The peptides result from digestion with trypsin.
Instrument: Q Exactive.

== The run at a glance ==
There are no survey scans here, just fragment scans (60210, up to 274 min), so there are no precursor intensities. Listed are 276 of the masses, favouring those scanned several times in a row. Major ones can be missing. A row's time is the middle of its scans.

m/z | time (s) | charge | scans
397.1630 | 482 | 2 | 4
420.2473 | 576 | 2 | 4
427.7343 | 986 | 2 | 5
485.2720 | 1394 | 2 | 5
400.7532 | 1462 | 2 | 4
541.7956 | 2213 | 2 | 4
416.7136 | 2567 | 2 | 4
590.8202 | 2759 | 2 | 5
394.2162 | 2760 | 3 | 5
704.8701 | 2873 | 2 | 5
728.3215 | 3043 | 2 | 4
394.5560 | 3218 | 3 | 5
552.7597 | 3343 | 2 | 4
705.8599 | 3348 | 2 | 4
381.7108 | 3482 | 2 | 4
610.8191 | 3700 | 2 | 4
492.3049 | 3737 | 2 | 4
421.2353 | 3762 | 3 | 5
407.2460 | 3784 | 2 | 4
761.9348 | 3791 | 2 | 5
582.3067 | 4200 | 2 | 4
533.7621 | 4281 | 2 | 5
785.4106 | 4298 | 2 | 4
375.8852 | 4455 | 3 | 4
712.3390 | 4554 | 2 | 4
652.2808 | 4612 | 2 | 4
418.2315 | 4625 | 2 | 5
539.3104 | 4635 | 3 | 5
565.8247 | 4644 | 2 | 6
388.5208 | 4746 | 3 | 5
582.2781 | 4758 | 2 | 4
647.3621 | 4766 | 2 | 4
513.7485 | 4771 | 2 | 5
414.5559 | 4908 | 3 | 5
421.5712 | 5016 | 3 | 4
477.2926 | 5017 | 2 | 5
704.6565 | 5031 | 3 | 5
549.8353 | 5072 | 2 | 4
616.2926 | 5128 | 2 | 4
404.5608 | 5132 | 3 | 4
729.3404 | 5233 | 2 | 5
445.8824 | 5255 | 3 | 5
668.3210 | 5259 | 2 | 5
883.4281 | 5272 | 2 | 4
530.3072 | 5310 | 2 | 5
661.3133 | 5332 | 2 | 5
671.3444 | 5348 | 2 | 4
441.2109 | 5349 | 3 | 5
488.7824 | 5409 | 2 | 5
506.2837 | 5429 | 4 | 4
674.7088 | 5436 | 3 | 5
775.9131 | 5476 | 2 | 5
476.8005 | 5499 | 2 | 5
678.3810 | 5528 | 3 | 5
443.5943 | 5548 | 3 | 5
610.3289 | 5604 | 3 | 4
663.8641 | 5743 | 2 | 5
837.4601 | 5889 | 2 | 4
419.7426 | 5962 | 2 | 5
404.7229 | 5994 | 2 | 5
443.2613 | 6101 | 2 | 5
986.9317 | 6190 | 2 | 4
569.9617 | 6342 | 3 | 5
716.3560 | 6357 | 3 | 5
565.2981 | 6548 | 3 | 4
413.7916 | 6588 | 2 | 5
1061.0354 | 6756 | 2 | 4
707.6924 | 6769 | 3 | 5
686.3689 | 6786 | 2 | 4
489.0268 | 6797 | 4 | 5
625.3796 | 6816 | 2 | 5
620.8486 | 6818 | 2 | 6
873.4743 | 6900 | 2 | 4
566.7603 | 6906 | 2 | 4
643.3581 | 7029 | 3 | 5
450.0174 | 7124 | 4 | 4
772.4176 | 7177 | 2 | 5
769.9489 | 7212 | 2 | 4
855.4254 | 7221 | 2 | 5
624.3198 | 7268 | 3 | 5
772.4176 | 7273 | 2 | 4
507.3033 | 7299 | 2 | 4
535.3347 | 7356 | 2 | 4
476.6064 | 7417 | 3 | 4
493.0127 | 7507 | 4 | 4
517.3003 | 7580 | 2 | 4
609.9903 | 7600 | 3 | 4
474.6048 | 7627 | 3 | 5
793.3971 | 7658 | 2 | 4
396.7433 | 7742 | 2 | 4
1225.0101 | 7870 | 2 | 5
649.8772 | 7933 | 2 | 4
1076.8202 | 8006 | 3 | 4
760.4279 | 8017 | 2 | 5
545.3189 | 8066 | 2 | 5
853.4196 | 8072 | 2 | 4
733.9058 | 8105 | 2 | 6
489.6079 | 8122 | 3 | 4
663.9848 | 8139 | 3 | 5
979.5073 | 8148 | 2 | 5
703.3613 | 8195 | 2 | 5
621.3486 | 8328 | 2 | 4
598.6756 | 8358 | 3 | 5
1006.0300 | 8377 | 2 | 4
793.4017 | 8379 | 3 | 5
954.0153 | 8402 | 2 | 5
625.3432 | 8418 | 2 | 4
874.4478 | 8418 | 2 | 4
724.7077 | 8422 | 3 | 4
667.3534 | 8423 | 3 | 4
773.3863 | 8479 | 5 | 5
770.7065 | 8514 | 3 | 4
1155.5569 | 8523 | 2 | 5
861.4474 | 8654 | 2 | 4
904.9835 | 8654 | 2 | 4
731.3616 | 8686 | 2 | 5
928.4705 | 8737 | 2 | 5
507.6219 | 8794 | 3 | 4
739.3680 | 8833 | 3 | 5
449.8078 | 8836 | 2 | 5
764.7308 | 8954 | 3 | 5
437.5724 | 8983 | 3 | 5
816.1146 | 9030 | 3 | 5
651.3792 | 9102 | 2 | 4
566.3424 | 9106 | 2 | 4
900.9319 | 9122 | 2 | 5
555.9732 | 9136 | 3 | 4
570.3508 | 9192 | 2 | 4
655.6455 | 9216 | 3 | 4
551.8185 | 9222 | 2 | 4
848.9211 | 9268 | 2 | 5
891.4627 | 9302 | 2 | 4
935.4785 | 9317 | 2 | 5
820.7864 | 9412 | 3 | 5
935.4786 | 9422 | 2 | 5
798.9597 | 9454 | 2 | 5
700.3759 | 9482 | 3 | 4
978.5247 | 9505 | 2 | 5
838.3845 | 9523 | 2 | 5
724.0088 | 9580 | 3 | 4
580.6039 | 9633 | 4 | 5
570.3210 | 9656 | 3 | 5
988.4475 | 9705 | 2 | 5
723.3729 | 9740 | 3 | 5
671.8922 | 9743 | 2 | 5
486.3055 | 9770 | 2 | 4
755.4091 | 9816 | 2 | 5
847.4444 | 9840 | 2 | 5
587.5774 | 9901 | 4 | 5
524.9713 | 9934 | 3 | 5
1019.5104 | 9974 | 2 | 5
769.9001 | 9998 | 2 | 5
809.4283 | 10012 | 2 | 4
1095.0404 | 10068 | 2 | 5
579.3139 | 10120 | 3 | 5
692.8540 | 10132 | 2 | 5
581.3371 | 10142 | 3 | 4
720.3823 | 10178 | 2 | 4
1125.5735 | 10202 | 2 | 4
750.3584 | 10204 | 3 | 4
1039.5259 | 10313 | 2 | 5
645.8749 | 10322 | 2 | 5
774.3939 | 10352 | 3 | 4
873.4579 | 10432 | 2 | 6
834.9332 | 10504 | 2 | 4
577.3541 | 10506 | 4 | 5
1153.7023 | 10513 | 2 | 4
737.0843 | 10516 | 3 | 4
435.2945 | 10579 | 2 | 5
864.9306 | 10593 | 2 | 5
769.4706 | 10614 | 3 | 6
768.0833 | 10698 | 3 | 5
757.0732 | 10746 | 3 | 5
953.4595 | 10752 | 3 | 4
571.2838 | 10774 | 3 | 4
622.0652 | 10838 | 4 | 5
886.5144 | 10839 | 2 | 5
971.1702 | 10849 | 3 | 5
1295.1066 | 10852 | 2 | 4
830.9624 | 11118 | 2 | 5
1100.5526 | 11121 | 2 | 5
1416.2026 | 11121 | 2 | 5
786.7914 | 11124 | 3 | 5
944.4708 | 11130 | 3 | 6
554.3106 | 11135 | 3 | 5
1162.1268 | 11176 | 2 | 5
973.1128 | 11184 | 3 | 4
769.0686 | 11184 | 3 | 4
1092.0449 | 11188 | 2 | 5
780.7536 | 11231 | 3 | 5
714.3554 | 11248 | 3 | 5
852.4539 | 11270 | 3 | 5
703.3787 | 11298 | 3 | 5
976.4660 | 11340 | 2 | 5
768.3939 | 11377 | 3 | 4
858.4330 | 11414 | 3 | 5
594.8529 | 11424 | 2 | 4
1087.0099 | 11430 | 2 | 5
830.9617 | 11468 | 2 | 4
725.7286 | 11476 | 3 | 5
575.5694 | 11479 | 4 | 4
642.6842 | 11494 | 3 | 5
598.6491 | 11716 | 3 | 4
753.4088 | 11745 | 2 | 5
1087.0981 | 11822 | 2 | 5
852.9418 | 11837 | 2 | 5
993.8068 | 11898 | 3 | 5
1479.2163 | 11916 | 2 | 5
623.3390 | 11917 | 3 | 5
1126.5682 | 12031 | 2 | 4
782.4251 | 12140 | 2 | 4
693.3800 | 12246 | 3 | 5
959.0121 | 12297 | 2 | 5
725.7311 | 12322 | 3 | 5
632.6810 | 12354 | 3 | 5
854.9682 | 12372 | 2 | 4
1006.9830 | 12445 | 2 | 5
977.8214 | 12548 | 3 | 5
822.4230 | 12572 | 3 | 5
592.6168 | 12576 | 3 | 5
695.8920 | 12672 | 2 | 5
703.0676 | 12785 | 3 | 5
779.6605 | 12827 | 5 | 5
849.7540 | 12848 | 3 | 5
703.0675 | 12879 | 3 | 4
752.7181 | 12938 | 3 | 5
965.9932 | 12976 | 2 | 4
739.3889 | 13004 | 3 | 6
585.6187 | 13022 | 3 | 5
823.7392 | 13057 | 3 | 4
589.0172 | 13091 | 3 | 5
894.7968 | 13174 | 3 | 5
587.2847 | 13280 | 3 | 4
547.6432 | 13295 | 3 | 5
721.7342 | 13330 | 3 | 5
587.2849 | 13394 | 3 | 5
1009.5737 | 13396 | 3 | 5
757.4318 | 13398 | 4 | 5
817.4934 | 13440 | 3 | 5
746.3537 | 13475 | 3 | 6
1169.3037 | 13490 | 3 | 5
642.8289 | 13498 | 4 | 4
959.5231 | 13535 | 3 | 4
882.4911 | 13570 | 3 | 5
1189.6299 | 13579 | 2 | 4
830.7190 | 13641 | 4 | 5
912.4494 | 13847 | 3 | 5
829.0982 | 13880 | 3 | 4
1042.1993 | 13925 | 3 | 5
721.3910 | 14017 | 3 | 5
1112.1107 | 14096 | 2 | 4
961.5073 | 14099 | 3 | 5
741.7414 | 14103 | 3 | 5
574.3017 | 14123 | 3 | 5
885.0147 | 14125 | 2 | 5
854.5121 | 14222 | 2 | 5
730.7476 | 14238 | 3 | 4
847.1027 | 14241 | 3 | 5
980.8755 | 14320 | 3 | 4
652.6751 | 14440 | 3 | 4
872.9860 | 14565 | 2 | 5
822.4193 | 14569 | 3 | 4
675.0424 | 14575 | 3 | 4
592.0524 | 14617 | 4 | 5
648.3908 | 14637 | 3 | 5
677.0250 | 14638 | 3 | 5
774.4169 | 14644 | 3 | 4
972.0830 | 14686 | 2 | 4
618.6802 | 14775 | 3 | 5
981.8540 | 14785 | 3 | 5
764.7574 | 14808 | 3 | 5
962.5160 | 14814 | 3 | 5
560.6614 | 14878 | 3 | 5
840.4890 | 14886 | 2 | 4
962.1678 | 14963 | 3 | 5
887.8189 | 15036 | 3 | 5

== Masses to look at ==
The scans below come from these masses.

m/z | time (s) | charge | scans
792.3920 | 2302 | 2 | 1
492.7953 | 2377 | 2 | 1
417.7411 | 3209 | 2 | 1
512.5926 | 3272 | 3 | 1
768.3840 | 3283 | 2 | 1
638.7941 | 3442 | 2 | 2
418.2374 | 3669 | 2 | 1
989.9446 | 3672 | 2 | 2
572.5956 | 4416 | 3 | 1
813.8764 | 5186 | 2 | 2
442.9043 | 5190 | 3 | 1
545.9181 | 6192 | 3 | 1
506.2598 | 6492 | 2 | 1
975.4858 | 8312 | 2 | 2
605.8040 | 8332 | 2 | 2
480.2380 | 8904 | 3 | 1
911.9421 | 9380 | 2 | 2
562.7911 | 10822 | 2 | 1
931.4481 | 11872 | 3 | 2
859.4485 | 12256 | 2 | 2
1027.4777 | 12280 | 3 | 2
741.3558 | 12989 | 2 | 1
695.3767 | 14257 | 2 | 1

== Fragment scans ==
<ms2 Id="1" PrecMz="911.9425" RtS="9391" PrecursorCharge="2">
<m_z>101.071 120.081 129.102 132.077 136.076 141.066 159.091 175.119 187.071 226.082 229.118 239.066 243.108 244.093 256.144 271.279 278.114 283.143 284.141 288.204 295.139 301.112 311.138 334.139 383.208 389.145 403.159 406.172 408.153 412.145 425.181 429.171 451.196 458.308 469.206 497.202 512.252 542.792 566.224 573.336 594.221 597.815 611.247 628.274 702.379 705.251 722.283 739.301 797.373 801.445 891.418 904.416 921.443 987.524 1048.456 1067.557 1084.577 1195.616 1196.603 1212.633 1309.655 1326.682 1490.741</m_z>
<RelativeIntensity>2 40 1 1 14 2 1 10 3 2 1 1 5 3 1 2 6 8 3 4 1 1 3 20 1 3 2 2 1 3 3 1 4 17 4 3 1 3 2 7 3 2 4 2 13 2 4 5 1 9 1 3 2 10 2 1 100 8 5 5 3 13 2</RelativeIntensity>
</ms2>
Peak labels: y1 +R (175.119), y2 +I (288.204), y4 +AV (458.308), y5 +D (573.336), y6 +E (702.379), y7 +V (801.445), y8 +W (987.524), y9 +P (1084.577), y9++ (542.792), y10 +Q (1212.633), y11 +N (1326.682), b2 +AD (187.071), b3 +F (334.139), b4 +Y (497.202), b5 +N (611.247), b6 +Q (739.301), y9-NH3 (1067.557), y10-NH3 (1195.616), y10-H2O++ (597.815), y11-NH3 (1309.655), b5-NH3 (594.221), b6-NH3 (722.283), a4 (469.206), internal-VE (229.118), internal-NQ (243.108), internal-PW-CO (256.144), internal-YN (278.114), internal-FY-CO (283.143), internal-PW (284.141), internal-FY (311.138), internal-PWV (383.208), internal-YNQ (406.172), internal-FYN (425.181), internal-PWVE (512.252), Q immonium (101.071), F immonium (120.081), Y immonium (136.076), W immonium (159.091)
Proposed peptide: ADFYNQPWVEDAVIR [confident]

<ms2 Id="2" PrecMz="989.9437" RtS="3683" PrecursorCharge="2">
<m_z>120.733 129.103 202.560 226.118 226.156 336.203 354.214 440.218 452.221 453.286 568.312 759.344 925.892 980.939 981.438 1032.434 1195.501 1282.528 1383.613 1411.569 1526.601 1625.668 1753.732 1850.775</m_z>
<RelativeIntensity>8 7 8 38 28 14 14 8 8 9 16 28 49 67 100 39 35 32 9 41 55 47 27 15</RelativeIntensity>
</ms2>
Peak labels: nothing assigned
Proposed peptide: none found

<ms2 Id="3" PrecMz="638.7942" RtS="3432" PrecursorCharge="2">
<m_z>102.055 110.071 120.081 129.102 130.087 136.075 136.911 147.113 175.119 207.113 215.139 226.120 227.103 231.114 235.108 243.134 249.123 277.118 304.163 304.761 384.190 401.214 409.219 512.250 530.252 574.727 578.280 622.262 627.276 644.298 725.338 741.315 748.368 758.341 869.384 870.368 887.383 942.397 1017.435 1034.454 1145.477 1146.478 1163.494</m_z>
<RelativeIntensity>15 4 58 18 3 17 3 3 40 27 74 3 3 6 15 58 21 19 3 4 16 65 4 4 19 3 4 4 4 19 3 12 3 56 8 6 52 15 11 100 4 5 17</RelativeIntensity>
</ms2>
Peak labels: y1 +R (175.119), y2 +E (304.163), y3 +P (401.214), y4 +E (530.252), y5 +N (644.298), y6 +N (758.341), y7 +E (887.383), y8 +F (1034.454), y9 +E (1163.494), b2 +LE (243.134), y3-NH3 (384.190), y4-H2O (512.250), y5-NH3 (627.276), y6-NH3 (741.315), y7-NH3 (870.368), y8-NH3 (1017.435), y9-H2O (1145.477), y9-NH3 (1146.478), a2 (215.139), internal-EP (227.103), internal-EF-CO (249.123), internal-EF (277.118), E immonium (102.055), F immonium (120.081)
Proposed peptide: LEFENNEPER [confident]

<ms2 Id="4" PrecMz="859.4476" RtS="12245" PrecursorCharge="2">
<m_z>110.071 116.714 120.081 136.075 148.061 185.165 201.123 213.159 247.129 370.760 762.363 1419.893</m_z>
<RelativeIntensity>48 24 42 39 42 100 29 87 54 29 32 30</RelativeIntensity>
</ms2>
Peak labels: y1 +E (148.061), y2 +V (247.129), b2 +VL (213.159), a2 (185.165), internal-LS (201.123), F immonium (120.081)
Proposed peptide: VLSPAEIKDFLEEVE [possible]

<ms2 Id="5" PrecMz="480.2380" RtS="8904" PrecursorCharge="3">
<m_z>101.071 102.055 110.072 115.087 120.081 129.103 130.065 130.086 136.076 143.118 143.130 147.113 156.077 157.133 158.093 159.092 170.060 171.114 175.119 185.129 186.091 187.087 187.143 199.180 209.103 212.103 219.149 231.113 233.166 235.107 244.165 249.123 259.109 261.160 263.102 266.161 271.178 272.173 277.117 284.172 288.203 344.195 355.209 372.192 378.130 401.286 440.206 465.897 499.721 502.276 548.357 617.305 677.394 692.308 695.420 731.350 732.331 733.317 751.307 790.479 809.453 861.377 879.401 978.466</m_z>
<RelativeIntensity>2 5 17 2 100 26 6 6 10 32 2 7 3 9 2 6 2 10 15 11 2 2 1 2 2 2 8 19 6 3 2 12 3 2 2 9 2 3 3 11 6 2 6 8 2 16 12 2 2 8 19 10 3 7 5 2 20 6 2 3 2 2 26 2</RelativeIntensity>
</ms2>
Peak labels: y1 +K (147.113), y2 +H (284.172), y3 +A (355.209), y4 +F (502.276), y5 +D (617.305), y6 +D (732.331), y7 +F (879.401), y7++ (440.206), y8 +V (978.466), b2 +EF (277.117), y1-H2O (129.103), y1-NH3 (130.086), y2-H2O (266.161), b2-H2O (259.109), b3-H2O (372.192), a1 (102.055), a2 (249.123), internal-AV-CO (143.118), internal-IA-CO (157.133), internal-AV (171.114), internal-IA (185.129), internal-AH (209.103), internal-FI-CO (233.166), internal-FD-CO (235.107), internal-FI (261.160), internal-FD (263.102), internal-FDD (378.130), H immonium (110.072), F immonium (120.081)
Proposed peptide: EFIAVFDDFAHK [confident]

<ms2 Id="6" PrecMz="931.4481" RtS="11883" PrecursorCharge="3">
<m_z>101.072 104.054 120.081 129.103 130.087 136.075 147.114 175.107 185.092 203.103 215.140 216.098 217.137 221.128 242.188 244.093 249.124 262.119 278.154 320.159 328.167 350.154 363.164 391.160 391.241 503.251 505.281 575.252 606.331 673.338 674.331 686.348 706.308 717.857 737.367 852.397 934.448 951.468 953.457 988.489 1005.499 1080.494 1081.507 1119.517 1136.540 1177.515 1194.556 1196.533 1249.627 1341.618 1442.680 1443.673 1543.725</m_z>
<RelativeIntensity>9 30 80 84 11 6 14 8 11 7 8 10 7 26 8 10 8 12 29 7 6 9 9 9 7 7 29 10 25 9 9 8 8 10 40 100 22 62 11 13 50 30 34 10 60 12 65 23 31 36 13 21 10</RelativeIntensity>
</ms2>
Peak labels: y1 +K (147.114), y2 +M (278.154), y3 +L (391.241), y4 +N (505.281), y5 +T (606.331), y6 +M (737.367), y7 +D (852.397), y8 +V (951.468), y9 +E (1080.494), y10 +N (1194.556), y11 +F (1341.618), y12 +T (1442.680), y13 +T (1543.725), b2 +LK (242.188), b6 (686.348), b8 +TF (934.448), b9 +A (1005.499), b9++ (503.251), b10 +M (1136.540), b11 +L (1249.627), y1-H2O (129.103), y1-NH3 (130.087), y10-NH3 (1177.515), b9-NH3 (988.489), b10-NH3 (1119.517), b13-NH3++ (717.857), internal-TT-CO (175.107), internal-TT-H2O (185.092), internal-TT (203.103), internal-LT (215.140), internal-SQ (216.098), internal-TF-CO (221.128), internal-NE (244.093), internal-TF (249.124), internal-FN (262.119), internal-TFA (320.159), internal-FAM (350.154), internal-NTF (363.164), internal-FNE (391.160), Q immonium (101.072), M immonium (104.054), F immonium (120.081), y12 M+1 (1443.673)
Proposed peptide: LKDSQNTFAMLTTFNEVDMTNLMK [confident]

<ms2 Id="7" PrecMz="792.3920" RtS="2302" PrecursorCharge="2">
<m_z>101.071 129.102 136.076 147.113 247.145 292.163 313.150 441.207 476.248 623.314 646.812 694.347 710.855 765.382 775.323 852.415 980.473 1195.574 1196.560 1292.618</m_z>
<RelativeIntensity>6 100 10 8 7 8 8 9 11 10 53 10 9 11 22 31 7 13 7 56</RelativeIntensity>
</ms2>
Peak labels: y1 +K (147.113), y6 (623.314), y7 +A (694.347), y8 +A (765.382), y9 +S (852.415), y10 +Q (980.473), y12 +SQ (1195.574), y13 +P (1292.618), y13++ (646.812), y14++ +K (710.855), b2 +YK (292.163), b4 +PS (476.248), y1-H2O (129.102), internal-PSQ (313.150), internal-PSQQ (441.207), Q immonium (101.071), Y immonium (136.076)
Proposed peptide: YKPSQQSAAFNSGAK [confident]

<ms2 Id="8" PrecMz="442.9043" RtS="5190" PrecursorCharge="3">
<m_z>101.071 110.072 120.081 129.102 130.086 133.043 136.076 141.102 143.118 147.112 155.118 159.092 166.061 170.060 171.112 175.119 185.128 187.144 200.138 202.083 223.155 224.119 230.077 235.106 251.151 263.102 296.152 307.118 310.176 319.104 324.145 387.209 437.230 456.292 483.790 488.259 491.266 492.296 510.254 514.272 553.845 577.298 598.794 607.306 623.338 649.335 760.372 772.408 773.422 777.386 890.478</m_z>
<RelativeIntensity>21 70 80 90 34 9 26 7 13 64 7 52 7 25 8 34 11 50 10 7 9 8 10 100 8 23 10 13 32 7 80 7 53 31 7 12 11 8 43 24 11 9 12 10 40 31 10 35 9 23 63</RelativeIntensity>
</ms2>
Peak labels: y1 +K (147.112), y4 +C[Carbamidomethyl]AL (491.266), y6 +GT (649.335), y7 +Q (777.386), y8 +I (890.478), y9++ +H (514.272), y10++ +W (607.306), b3 +IWH (437.230), y1-H2O (129.102), y1-NH3 (130.086), y7-NH3 (760.372), y10-NH3++ (598.794), Q immonium (101.071), H immonium (110.072), C(cam) immonium (133.043), W immonium (159.092)
Proposed peptide: IWHIQGTC[Carbamidomethyl]ALK [confident]

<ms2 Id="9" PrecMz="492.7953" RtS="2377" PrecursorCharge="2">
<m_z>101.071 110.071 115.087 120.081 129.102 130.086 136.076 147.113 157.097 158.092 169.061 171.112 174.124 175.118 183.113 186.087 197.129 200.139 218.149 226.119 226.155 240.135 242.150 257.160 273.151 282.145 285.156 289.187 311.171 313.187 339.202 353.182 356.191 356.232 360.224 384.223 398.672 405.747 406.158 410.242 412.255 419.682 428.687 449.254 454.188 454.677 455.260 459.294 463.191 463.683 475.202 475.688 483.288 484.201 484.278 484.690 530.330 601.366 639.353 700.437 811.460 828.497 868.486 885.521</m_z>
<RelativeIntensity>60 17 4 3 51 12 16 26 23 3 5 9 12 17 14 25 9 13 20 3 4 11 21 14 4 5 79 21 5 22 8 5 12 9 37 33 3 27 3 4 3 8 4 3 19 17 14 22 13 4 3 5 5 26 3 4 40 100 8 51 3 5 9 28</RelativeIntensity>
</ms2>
Peak labels: y1 +K (147.113), y2 +A (218.149), y3 +A (289.187), y4 +A (360.224), y5 +V (459.294), y6 +A (530.330), y7 +A (601.366), y8 +V (700.437), y9 +Q (828.497), y10 +G (885.521), b2 +VG (157.097), b3 +Q (285.156), b4 +V (384.223), b5 +A (455.260), y1-NH3 (130.086), y2-H2O (200.139), y9-NH3 (811.460), y10-NH3 (868.486), a2 (129.102), a3 (257.160), a4 (356.232), parent-NH3++ (484.278), internal-GQ-CO (158.092), internal-VA (171.112), internal-GQ (186.087), internal-VAA (242.150), internal-AAVA (313.187), internal-GQVA (356.191), Q immonium (101.071)
Proposed peptide: VGQVAAVAAAK [confident]

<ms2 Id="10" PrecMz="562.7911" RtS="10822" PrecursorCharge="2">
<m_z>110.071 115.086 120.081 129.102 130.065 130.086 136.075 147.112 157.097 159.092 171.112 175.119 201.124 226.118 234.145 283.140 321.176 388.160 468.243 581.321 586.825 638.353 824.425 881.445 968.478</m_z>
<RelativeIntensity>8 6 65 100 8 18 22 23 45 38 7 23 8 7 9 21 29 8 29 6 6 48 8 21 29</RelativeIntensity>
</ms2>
Peak labels: nothing assigned
Proposed peptide: no confident match

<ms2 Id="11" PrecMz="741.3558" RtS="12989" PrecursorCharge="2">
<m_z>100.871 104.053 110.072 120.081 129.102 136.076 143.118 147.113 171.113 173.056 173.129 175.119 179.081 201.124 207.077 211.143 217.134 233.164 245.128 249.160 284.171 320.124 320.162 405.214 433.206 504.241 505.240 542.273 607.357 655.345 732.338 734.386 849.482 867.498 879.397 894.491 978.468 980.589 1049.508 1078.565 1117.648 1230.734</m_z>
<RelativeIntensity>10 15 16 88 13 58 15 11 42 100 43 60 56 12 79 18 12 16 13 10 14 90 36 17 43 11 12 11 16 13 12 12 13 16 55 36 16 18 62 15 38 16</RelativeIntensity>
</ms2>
Compared with scan 5, the neutral mass is about 43.00 Da heavier. The peaks in common include that scan's y1, y2, y6, y7 and y8. Shifted by that mass: that scan's b2 to 320.124.
Peak labels: y1 +K (147.113), y2 +H (284.171), y6 (732.338), y7 +F (879.397), y8 +V (978.468), y9 +A (1049.508), y11++ +FI (655.345), b1 +[Carbamyl]-E (173.056), b2 +F (320.124), b3 +I (433.206), b4 +A (504.241), y1-H2O (129.102), a3 (405.214), internal-AV-CO (143.118), internal-AV (171.113), H immonium (110.072), F immonium (120.081)
Proposed peptide: [Carbamyl]-EFIAVFDDFAHK [probable]

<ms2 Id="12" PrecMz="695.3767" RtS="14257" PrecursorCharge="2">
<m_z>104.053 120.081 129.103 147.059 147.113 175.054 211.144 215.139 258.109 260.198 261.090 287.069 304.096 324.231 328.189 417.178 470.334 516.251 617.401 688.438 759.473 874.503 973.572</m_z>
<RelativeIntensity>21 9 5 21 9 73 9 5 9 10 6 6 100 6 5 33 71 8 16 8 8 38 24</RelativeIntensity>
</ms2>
Peak labels: y1 +K (147.113), y2 +L (260.198), y4 +PL (470.334), y5 +F (617.401), y6 +A (688.438), y7 +A (759.473), y8 +D (874.503), y9 +V (973.572), b1 +[Carbamyl]-M (175.054), b2 +E (304.096), b3 +L (417.178), b4 +V (516.251), y1-H2O (129.103), a1 (147.059), internal-PL (211.144), internal-DAA (258.109), internal-PLL (324.231), internal-LVD (328.189), M immonium (104.053), F immonium (120.081)
Proposed peptide: [Carbamyl]-MELVDAAFPLLK [probable]

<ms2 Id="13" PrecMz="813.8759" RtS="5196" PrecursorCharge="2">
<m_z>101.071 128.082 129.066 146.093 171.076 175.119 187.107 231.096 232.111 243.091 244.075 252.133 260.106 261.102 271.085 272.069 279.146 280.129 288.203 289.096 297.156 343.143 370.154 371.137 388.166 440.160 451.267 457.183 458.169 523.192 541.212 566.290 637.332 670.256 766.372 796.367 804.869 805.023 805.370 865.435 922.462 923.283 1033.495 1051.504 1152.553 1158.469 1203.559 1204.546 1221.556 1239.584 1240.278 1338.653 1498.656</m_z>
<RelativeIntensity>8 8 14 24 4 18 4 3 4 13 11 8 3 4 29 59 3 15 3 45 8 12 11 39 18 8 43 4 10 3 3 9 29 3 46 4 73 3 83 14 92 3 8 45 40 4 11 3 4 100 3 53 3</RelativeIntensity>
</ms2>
Peak labels: y1 +R (175.119), y2 +I (288.203), y3 +Y (451.267), y4 +D (566.290), y5 +A (637.332), y6 +E (766.372), y7 +V (865.435), y8 +G (922.462), y9 +E (1051.504), y10 +T (1152.553), y11 +S (1239.584), y12 +V (1338.653), b2 +QC[Carbamidomethyl] (289.096), b3 +V (388.166), y9-H2O (1033.495), b2-H2O (271.085), b2-NH3 (272.069), b3-H2O (370.154), b3-NH3 (371.137), b4-H2O (457.183), b4-NH3 (458.169), b11-H2O (1158.469), a1 (101.071), a2 (261.102), parent-H2O++ (804.869), internal-VS (187.107), internal-TE (231.096), internal-C[Carbamidomethyl]V-CO (232.111), internal-C[Carbamidomethyl]V (260.106), parent-H2O++ M+1 (805.370)
Proposed peptide: QC[Carbamidomethyl]VSTEGVEADYIR [confident]

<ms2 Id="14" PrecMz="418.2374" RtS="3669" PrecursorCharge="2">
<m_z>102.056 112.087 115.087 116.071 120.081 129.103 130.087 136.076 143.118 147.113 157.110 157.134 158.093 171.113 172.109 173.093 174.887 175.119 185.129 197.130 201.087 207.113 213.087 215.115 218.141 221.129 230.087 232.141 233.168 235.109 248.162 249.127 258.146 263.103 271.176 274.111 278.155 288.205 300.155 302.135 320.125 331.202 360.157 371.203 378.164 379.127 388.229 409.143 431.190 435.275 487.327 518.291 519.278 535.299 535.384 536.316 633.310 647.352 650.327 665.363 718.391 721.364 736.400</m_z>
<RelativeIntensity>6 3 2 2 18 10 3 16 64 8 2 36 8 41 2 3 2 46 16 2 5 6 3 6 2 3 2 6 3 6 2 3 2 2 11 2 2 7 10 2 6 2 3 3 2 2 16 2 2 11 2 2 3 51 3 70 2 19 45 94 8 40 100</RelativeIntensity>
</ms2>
Peak labels: y1 +R (175.119), y2 +L (288.205), y3 +F (435.275), y4 +T (536.316), y5 +E (665.363), y6 +A (736.400), b2 +VA (171.113), b3 +E (300.155), y1-H2O (157.110), y1-NH3 (158.093), y2-NH3 (271.176), y5-H2O (647.352), y6-H2O (718.391), a2 (143.118), internal-AE-CO (173.093), internal-AE (201.087), internal-AET (302.135), internal-ETF-H2O (360.157), internal-ETF (378.164), E immonium (102.056), R-NH3 immonium (112.087), F immonium (120.081)
Proposed peptide: VAETFLR [confident]

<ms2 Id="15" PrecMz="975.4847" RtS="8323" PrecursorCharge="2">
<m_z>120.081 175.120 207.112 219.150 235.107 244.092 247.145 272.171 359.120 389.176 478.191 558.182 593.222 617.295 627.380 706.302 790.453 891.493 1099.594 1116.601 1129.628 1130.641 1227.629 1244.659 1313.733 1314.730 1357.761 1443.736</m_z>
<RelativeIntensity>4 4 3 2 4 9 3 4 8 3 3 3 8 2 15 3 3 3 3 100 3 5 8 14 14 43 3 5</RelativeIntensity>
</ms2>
Peak labels: nothing assigned
Proposed peptide: no reliable match

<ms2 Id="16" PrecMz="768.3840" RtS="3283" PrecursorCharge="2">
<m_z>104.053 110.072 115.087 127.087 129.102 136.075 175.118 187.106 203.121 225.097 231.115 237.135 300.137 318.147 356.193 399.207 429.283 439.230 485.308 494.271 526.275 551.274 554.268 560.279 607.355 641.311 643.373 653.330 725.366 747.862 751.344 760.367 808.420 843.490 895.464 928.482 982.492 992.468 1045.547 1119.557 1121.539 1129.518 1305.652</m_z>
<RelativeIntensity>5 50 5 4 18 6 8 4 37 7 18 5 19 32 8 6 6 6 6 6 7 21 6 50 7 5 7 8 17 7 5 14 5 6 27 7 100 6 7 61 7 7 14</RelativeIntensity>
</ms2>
Peak labels: y1 +R (175.118), y3 +YT (439.230), y6 +QQI (808.420), y7 +S (895.464), y8 +S (982.492), y9 +H (1119.557), y9++ (560.279), y11 +SV (1305.652), y11++ (653.330), b2 +MV (231.115), b3 +S (318.147), b5 +VH (554.268), b6 +S (641.311), y9-H2O++ (551.274), b3-H2O (300.137), b4-H2O (399.207), a2 (203.121), a5 (526.275), internal-VS (187.106), internal-HS (225.097), internal-VH (237.135), M immonium (104.053), H immonium (110.072), Y immonium (136.075)
Proposed peptide: MVSVHSSQQIYTR [confident]

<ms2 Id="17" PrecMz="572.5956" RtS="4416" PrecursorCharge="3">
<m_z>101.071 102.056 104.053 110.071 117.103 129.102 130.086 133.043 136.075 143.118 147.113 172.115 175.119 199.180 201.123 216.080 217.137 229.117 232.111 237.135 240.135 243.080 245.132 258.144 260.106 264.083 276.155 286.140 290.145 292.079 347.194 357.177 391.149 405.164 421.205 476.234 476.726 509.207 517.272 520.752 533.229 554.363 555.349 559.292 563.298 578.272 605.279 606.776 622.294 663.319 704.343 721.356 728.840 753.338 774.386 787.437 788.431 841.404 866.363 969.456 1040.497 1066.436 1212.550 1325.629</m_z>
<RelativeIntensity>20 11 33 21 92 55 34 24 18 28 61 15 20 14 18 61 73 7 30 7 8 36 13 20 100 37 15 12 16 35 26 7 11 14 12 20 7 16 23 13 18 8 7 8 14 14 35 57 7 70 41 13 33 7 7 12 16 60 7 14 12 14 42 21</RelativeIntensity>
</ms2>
Peak labels: y1 +K (147.113), y2 +E (276.155), y3 +A (347.194), y4 +E (476.234), y5 +E (605.279), y6 +V (704.343), y7 +H (841.404), y7++ (421.205), y8 +Q (969.456), y9 +A (1040.497), y9++ (520.752), y10++ +D (578.272), y11 +G (1212.550), y11++ (606.776), y12 +L (1325.629), y12++ (663.319), y13++ +M (728.840), b2 +VC[Carbamidomethyl] (260.106), b3 +M (391.149), y1-H2O (129.102), y1-NH3 (130.086), y2-H2O (258.144), y8-NH3++ (476.726), a2 (232.111), internal-VE-CO (201.123), internal-ML-CO (217.137), internal-VE (229.117), internal-HV (237.135), internal-ML (245.132), internal-C[Carbamidomethyl]M-CO (264.083), internal-LGD (286.140), internal-C[Carbamidomethyl]M (292.079), internal-LGDA (357.177), internal-C[Carbamidomethyl]ML (405.164), Q immonium (101.071), E immonium (102.056), M immonium (104.053), H immonium (110.071), C(cam) immonium (133.043)
Proposed peptide: VC[Carbamidomethyl]MLGDAQHVEEAEK [confident]

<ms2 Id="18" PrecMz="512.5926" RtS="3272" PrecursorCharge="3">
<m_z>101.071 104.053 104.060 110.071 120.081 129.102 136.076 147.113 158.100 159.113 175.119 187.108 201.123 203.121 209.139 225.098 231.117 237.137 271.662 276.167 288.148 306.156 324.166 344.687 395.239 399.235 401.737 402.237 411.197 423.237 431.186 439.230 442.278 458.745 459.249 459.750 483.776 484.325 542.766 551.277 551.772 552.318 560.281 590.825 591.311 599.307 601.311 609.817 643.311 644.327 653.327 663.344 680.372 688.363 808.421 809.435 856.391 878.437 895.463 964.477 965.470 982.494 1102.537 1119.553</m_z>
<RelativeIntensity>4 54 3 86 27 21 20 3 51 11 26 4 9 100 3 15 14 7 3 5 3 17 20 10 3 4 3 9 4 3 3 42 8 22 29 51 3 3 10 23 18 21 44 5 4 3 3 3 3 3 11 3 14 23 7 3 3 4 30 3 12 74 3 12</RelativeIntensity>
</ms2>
The same neutral mass as scan 16, at another charge and at about the same time. Shared peaks include that scan's b2, y1, y3, y7, y8, y9, y9++ and y11++.
Peak labels: y1 +R (175.119), y2 +T (276.167), y3 +Y (439.230), y4 +I (552.318), y5 +Q (680.372), y7 +SQ (895.463), y8 +S (982.494), y9 +H (1119.553), y9++ (560.281), y10++ +V (609.817), y11++ +S (653.327), b2 +MV (231.117), b8 (856.391), y5-NH3 (663.344), y7-NH3 (878.437), y8-H2O (964.477), y8-NH3 (965.470), y9-NH3 (1102.537), y9-H2O++ (551.277), y9-NH3++ (551.772), y11-H2O++ (644.327), a2 (203.121), internal-VS-CO (159.113), internal-VS (187.108), internal-HS (225.098), internal-SVH-H2O (306.156), internal-SVH (324.166), internal-SVHS (411.197), internal-VSVH (423.237), internal-SSQQ (431.186), Q immonium (101.071), M immonium (104.053), H immonium (110.071), Y immonium (136.076)
Proposed peptide: MVSVHSSQQIYTR [confident]

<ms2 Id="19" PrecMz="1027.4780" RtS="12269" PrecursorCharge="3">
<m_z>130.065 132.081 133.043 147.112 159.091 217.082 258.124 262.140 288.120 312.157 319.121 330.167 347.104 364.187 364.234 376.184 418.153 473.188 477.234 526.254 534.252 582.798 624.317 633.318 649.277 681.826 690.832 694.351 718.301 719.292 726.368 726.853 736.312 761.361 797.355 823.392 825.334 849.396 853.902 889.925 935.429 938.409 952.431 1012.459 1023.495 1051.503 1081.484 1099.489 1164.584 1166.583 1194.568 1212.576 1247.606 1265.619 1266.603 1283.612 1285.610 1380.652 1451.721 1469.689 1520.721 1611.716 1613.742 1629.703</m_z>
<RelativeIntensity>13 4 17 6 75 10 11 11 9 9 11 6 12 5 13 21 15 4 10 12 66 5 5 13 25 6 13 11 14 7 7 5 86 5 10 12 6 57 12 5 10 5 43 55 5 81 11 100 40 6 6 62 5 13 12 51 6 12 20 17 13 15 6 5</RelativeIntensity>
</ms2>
Peak labels: y1 +K (147.112), y2 +D (262.140), y3 +N (376.184), y4 +T (477.234), y5 +G (534.252), y6 +D (649.277), y7 +S (736.312), y8 +L (849.396), y9 +Y (1012.459), y10 +S (1099.489), y11 +L (1212.576), y12 +A (1283.612), y13 +W (1469.689), y14 +C[Carbamidomethyl] (1629.703), b3 +LIH (364.234), b6 +SQD (694.351), b7 +E (823.392), b8 +E (952.431), b9 +V (1051.503), b9++ (526.254), b10 +L (1164.584), b10++ (582.798), b11 +T (1265.619), b11++ (633.318), b12 +D (1380.652), b12++ (690.832), b13 +A (1451.721), b14 +C[Carbamidomethyl] (1611.716), y7-H2O (718.301), y7-NH3 (719.292), y10-H2O (1081.484), y11-H2O (1194.568), y12-NH3 (1266.603), b11-H2O (1247.606), b11-H2O++ (624.317), b12-H2O++ (681.826), b14-H2O++ (797.355), internal-TD (217.082), internal-WA (258.124), internal-TDA (288.120), internal-LTD-H2O (312.157), internal-LTD (330.167), internal-DAC[Carbamidomethyl] (347.104), internal-LSY (364.187), internal-AC[Carbamidomethyl]W (418.153), internal-DEEV (473.188), C(cam) immonium (133.043), W immonium (159.091)
Proposed peptide: LIHSQDEEVLTDAC[Carbamidomethyl]WALSYLSDGTNDK [confident]

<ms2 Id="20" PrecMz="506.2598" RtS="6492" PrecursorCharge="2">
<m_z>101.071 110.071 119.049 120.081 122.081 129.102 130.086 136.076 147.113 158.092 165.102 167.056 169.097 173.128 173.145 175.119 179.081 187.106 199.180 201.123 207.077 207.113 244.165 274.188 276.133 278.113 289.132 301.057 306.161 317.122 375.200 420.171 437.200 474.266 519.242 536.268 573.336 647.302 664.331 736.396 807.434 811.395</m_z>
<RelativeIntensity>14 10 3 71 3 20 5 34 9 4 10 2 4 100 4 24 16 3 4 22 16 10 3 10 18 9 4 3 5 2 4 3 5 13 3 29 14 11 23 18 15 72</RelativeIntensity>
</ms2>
Peak labels: y1 +R (175.119), y2 +M (306.161), y3 +M (437.200), y4 +V (536.268), y5 +Q (664.331), y6 +F (811.395), b2 +TV (201.123), y1-NH3 (158.092), y2-NH3 (289.132), y3-NH3 (420.171), y4-NH3 (519.242), y5-NH3 (647.302), a2 (173.128), internal-FQ (276.133), internal-VFQ (375.200), Q immonium (101.071), F immonium (120.081)
Proposed peptide: TVFQVMMR [confident]

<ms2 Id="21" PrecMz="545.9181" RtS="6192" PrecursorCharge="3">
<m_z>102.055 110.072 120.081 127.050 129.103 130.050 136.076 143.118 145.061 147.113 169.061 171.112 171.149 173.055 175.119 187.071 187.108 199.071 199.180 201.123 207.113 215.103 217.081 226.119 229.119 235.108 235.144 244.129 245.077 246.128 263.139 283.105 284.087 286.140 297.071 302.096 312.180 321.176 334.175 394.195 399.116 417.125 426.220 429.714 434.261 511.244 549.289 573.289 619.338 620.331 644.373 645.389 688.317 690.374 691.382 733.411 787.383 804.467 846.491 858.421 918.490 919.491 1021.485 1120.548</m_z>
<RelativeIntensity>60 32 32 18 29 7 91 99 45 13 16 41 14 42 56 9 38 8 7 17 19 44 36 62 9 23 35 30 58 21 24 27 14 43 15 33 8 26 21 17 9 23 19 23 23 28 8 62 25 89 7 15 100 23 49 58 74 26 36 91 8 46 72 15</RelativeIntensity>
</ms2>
Peak labels: y1 +R (175.119), y2 +H (312.180), y3 +N (426.220), y4 +F (573.289), y5 +D (688.317), y6 +V (787.383), y6++ (394.195), y7 +A (858.421), y7++ (429.714), y8 +Y (1021.485), y8++ (511.244), y9 +V (1120.548), b2 +DG (173.055), b3 +E (302.096), b4 +D (417.125), b3-H2O (284.087), b4-H2O (399.116), a2 (145.061), internal-GE-H2O (169.061), internal-GE (187.071), internal-DV-CO (187.108), internal-YA-CO (207.113), internal-DV (215.103), internal-ED-CO (217.081), internal-YA (235.108), internal-VY-CO (235.144), internal-ED (245.077), internal-VY (263.139), internal-VYA (334.175), E immonium (102.055), H immonium (110.072), F immonium (120.081), Y immonium (136.076)
Proposed peptide: DGEDVVYAVDFNHR [confident]
Another precursor seems to contribute: GIDLATTLER [z=2] - b2 (171.112), b3 (286.140), y5 (619.338), y6 (690.374), y8 (918.490)

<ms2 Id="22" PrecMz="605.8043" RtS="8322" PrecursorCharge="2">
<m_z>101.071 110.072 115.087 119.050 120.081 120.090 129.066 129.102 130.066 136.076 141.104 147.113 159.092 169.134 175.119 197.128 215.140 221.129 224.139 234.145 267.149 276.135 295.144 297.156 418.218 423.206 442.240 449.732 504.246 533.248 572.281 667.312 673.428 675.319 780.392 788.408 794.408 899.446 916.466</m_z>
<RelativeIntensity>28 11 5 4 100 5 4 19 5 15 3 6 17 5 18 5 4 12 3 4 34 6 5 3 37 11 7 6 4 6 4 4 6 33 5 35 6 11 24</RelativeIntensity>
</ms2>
Peak labels: y1 +R (175.119), y3 +GW (418.218), y4 +D (533.248), y6 +AA (675.319), y7 +L (788.408), y8 +Q (916.466), b2 +FF (295.144), b3 +Q (423.206), y8-NH3 (899.446), y8-H2O++ (449.732), a2 (267.149), internal-FQ (276.135), Q immonium (101.071), F immonium (120.081), W immonium (159.092)
Proposed peptide: FFQLAADGWR [confident]

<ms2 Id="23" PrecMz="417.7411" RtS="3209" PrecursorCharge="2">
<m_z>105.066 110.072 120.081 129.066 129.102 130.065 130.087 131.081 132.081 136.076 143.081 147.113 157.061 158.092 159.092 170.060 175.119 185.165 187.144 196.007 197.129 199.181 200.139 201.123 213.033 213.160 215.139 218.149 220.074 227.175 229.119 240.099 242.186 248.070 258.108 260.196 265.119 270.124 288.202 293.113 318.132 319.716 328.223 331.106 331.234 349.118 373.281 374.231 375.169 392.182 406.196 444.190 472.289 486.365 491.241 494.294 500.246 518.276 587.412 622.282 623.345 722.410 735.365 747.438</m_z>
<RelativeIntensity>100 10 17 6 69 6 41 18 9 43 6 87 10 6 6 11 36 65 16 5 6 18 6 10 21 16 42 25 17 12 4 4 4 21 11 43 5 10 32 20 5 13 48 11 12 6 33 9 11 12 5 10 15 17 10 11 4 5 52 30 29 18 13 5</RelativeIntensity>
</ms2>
Peak labels: y1 +K (147.113), y2 +I (260.196), y3 +L (373.281), y4 +I (486.365), y5 +T (587.412), y6 +C[Carbamidomethyl] (747.438), b2 +SC[Carbamidomethyl] (248.070), b3 +T (349.118), y1-H2O (129.102), y1-NH3 (130.087), y2-H2O (242.186), b3-H2O (331.106), b4-H2O (444.190), a2 (220.074), internal-TIL (328.223), internal-C[Carbamidomethyl]TI (375.169)
Proposed peptide: SC[Carbamidomethyl]TILIK [confident]

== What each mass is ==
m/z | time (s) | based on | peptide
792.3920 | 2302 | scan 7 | YKPSQQSAAFNSGAK
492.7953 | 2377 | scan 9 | VGQVAAVAAAK
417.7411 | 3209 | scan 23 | SC[Carbamidomethyl]TILIK
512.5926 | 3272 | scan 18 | MVSVHSSQQIYTR
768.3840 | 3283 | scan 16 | MVSVHSSQQIYTR
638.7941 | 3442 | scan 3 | LEFENNEPER
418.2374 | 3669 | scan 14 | VAETFLR
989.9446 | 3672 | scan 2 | not assigned
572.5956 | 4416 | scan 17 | VC[Carbamidomethyl]MLGDAQHVEEAEK
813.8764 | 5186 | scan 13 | QC[Carbamidomethyl]VSTEGVEADYIR
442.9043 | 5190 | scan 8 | IWHIQGTC[Carbamidomethyl]ALK
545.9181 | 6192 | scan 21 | DGEDVVYAVDFNHR
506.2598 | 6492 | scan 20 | TVFQVMMR
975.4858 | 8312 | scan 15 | not assigned
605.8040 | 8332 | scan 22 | FFQLAADGWR
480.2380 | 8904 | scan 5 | EFIAVFDDFAHK
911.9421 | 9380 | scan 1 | ADFYNQPWVEDAVIR
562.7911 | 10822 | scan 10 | not assigned
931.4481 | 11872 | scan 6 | LKDSQNTFAMLTTFNEVDMTNLMK
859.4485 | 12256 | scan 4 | VLSPAEIKDFLEEVE (uncertain)
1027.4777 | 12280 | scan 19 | LIHSQDEEVLTDAC[Carbamidomethyl]WALSYLSDGTNDK
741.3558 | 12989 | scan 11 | [Carbamyl]-EFIAVFDDFAHK
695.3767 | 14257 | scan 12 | [Carbamyl]-MELVDAAFPLLK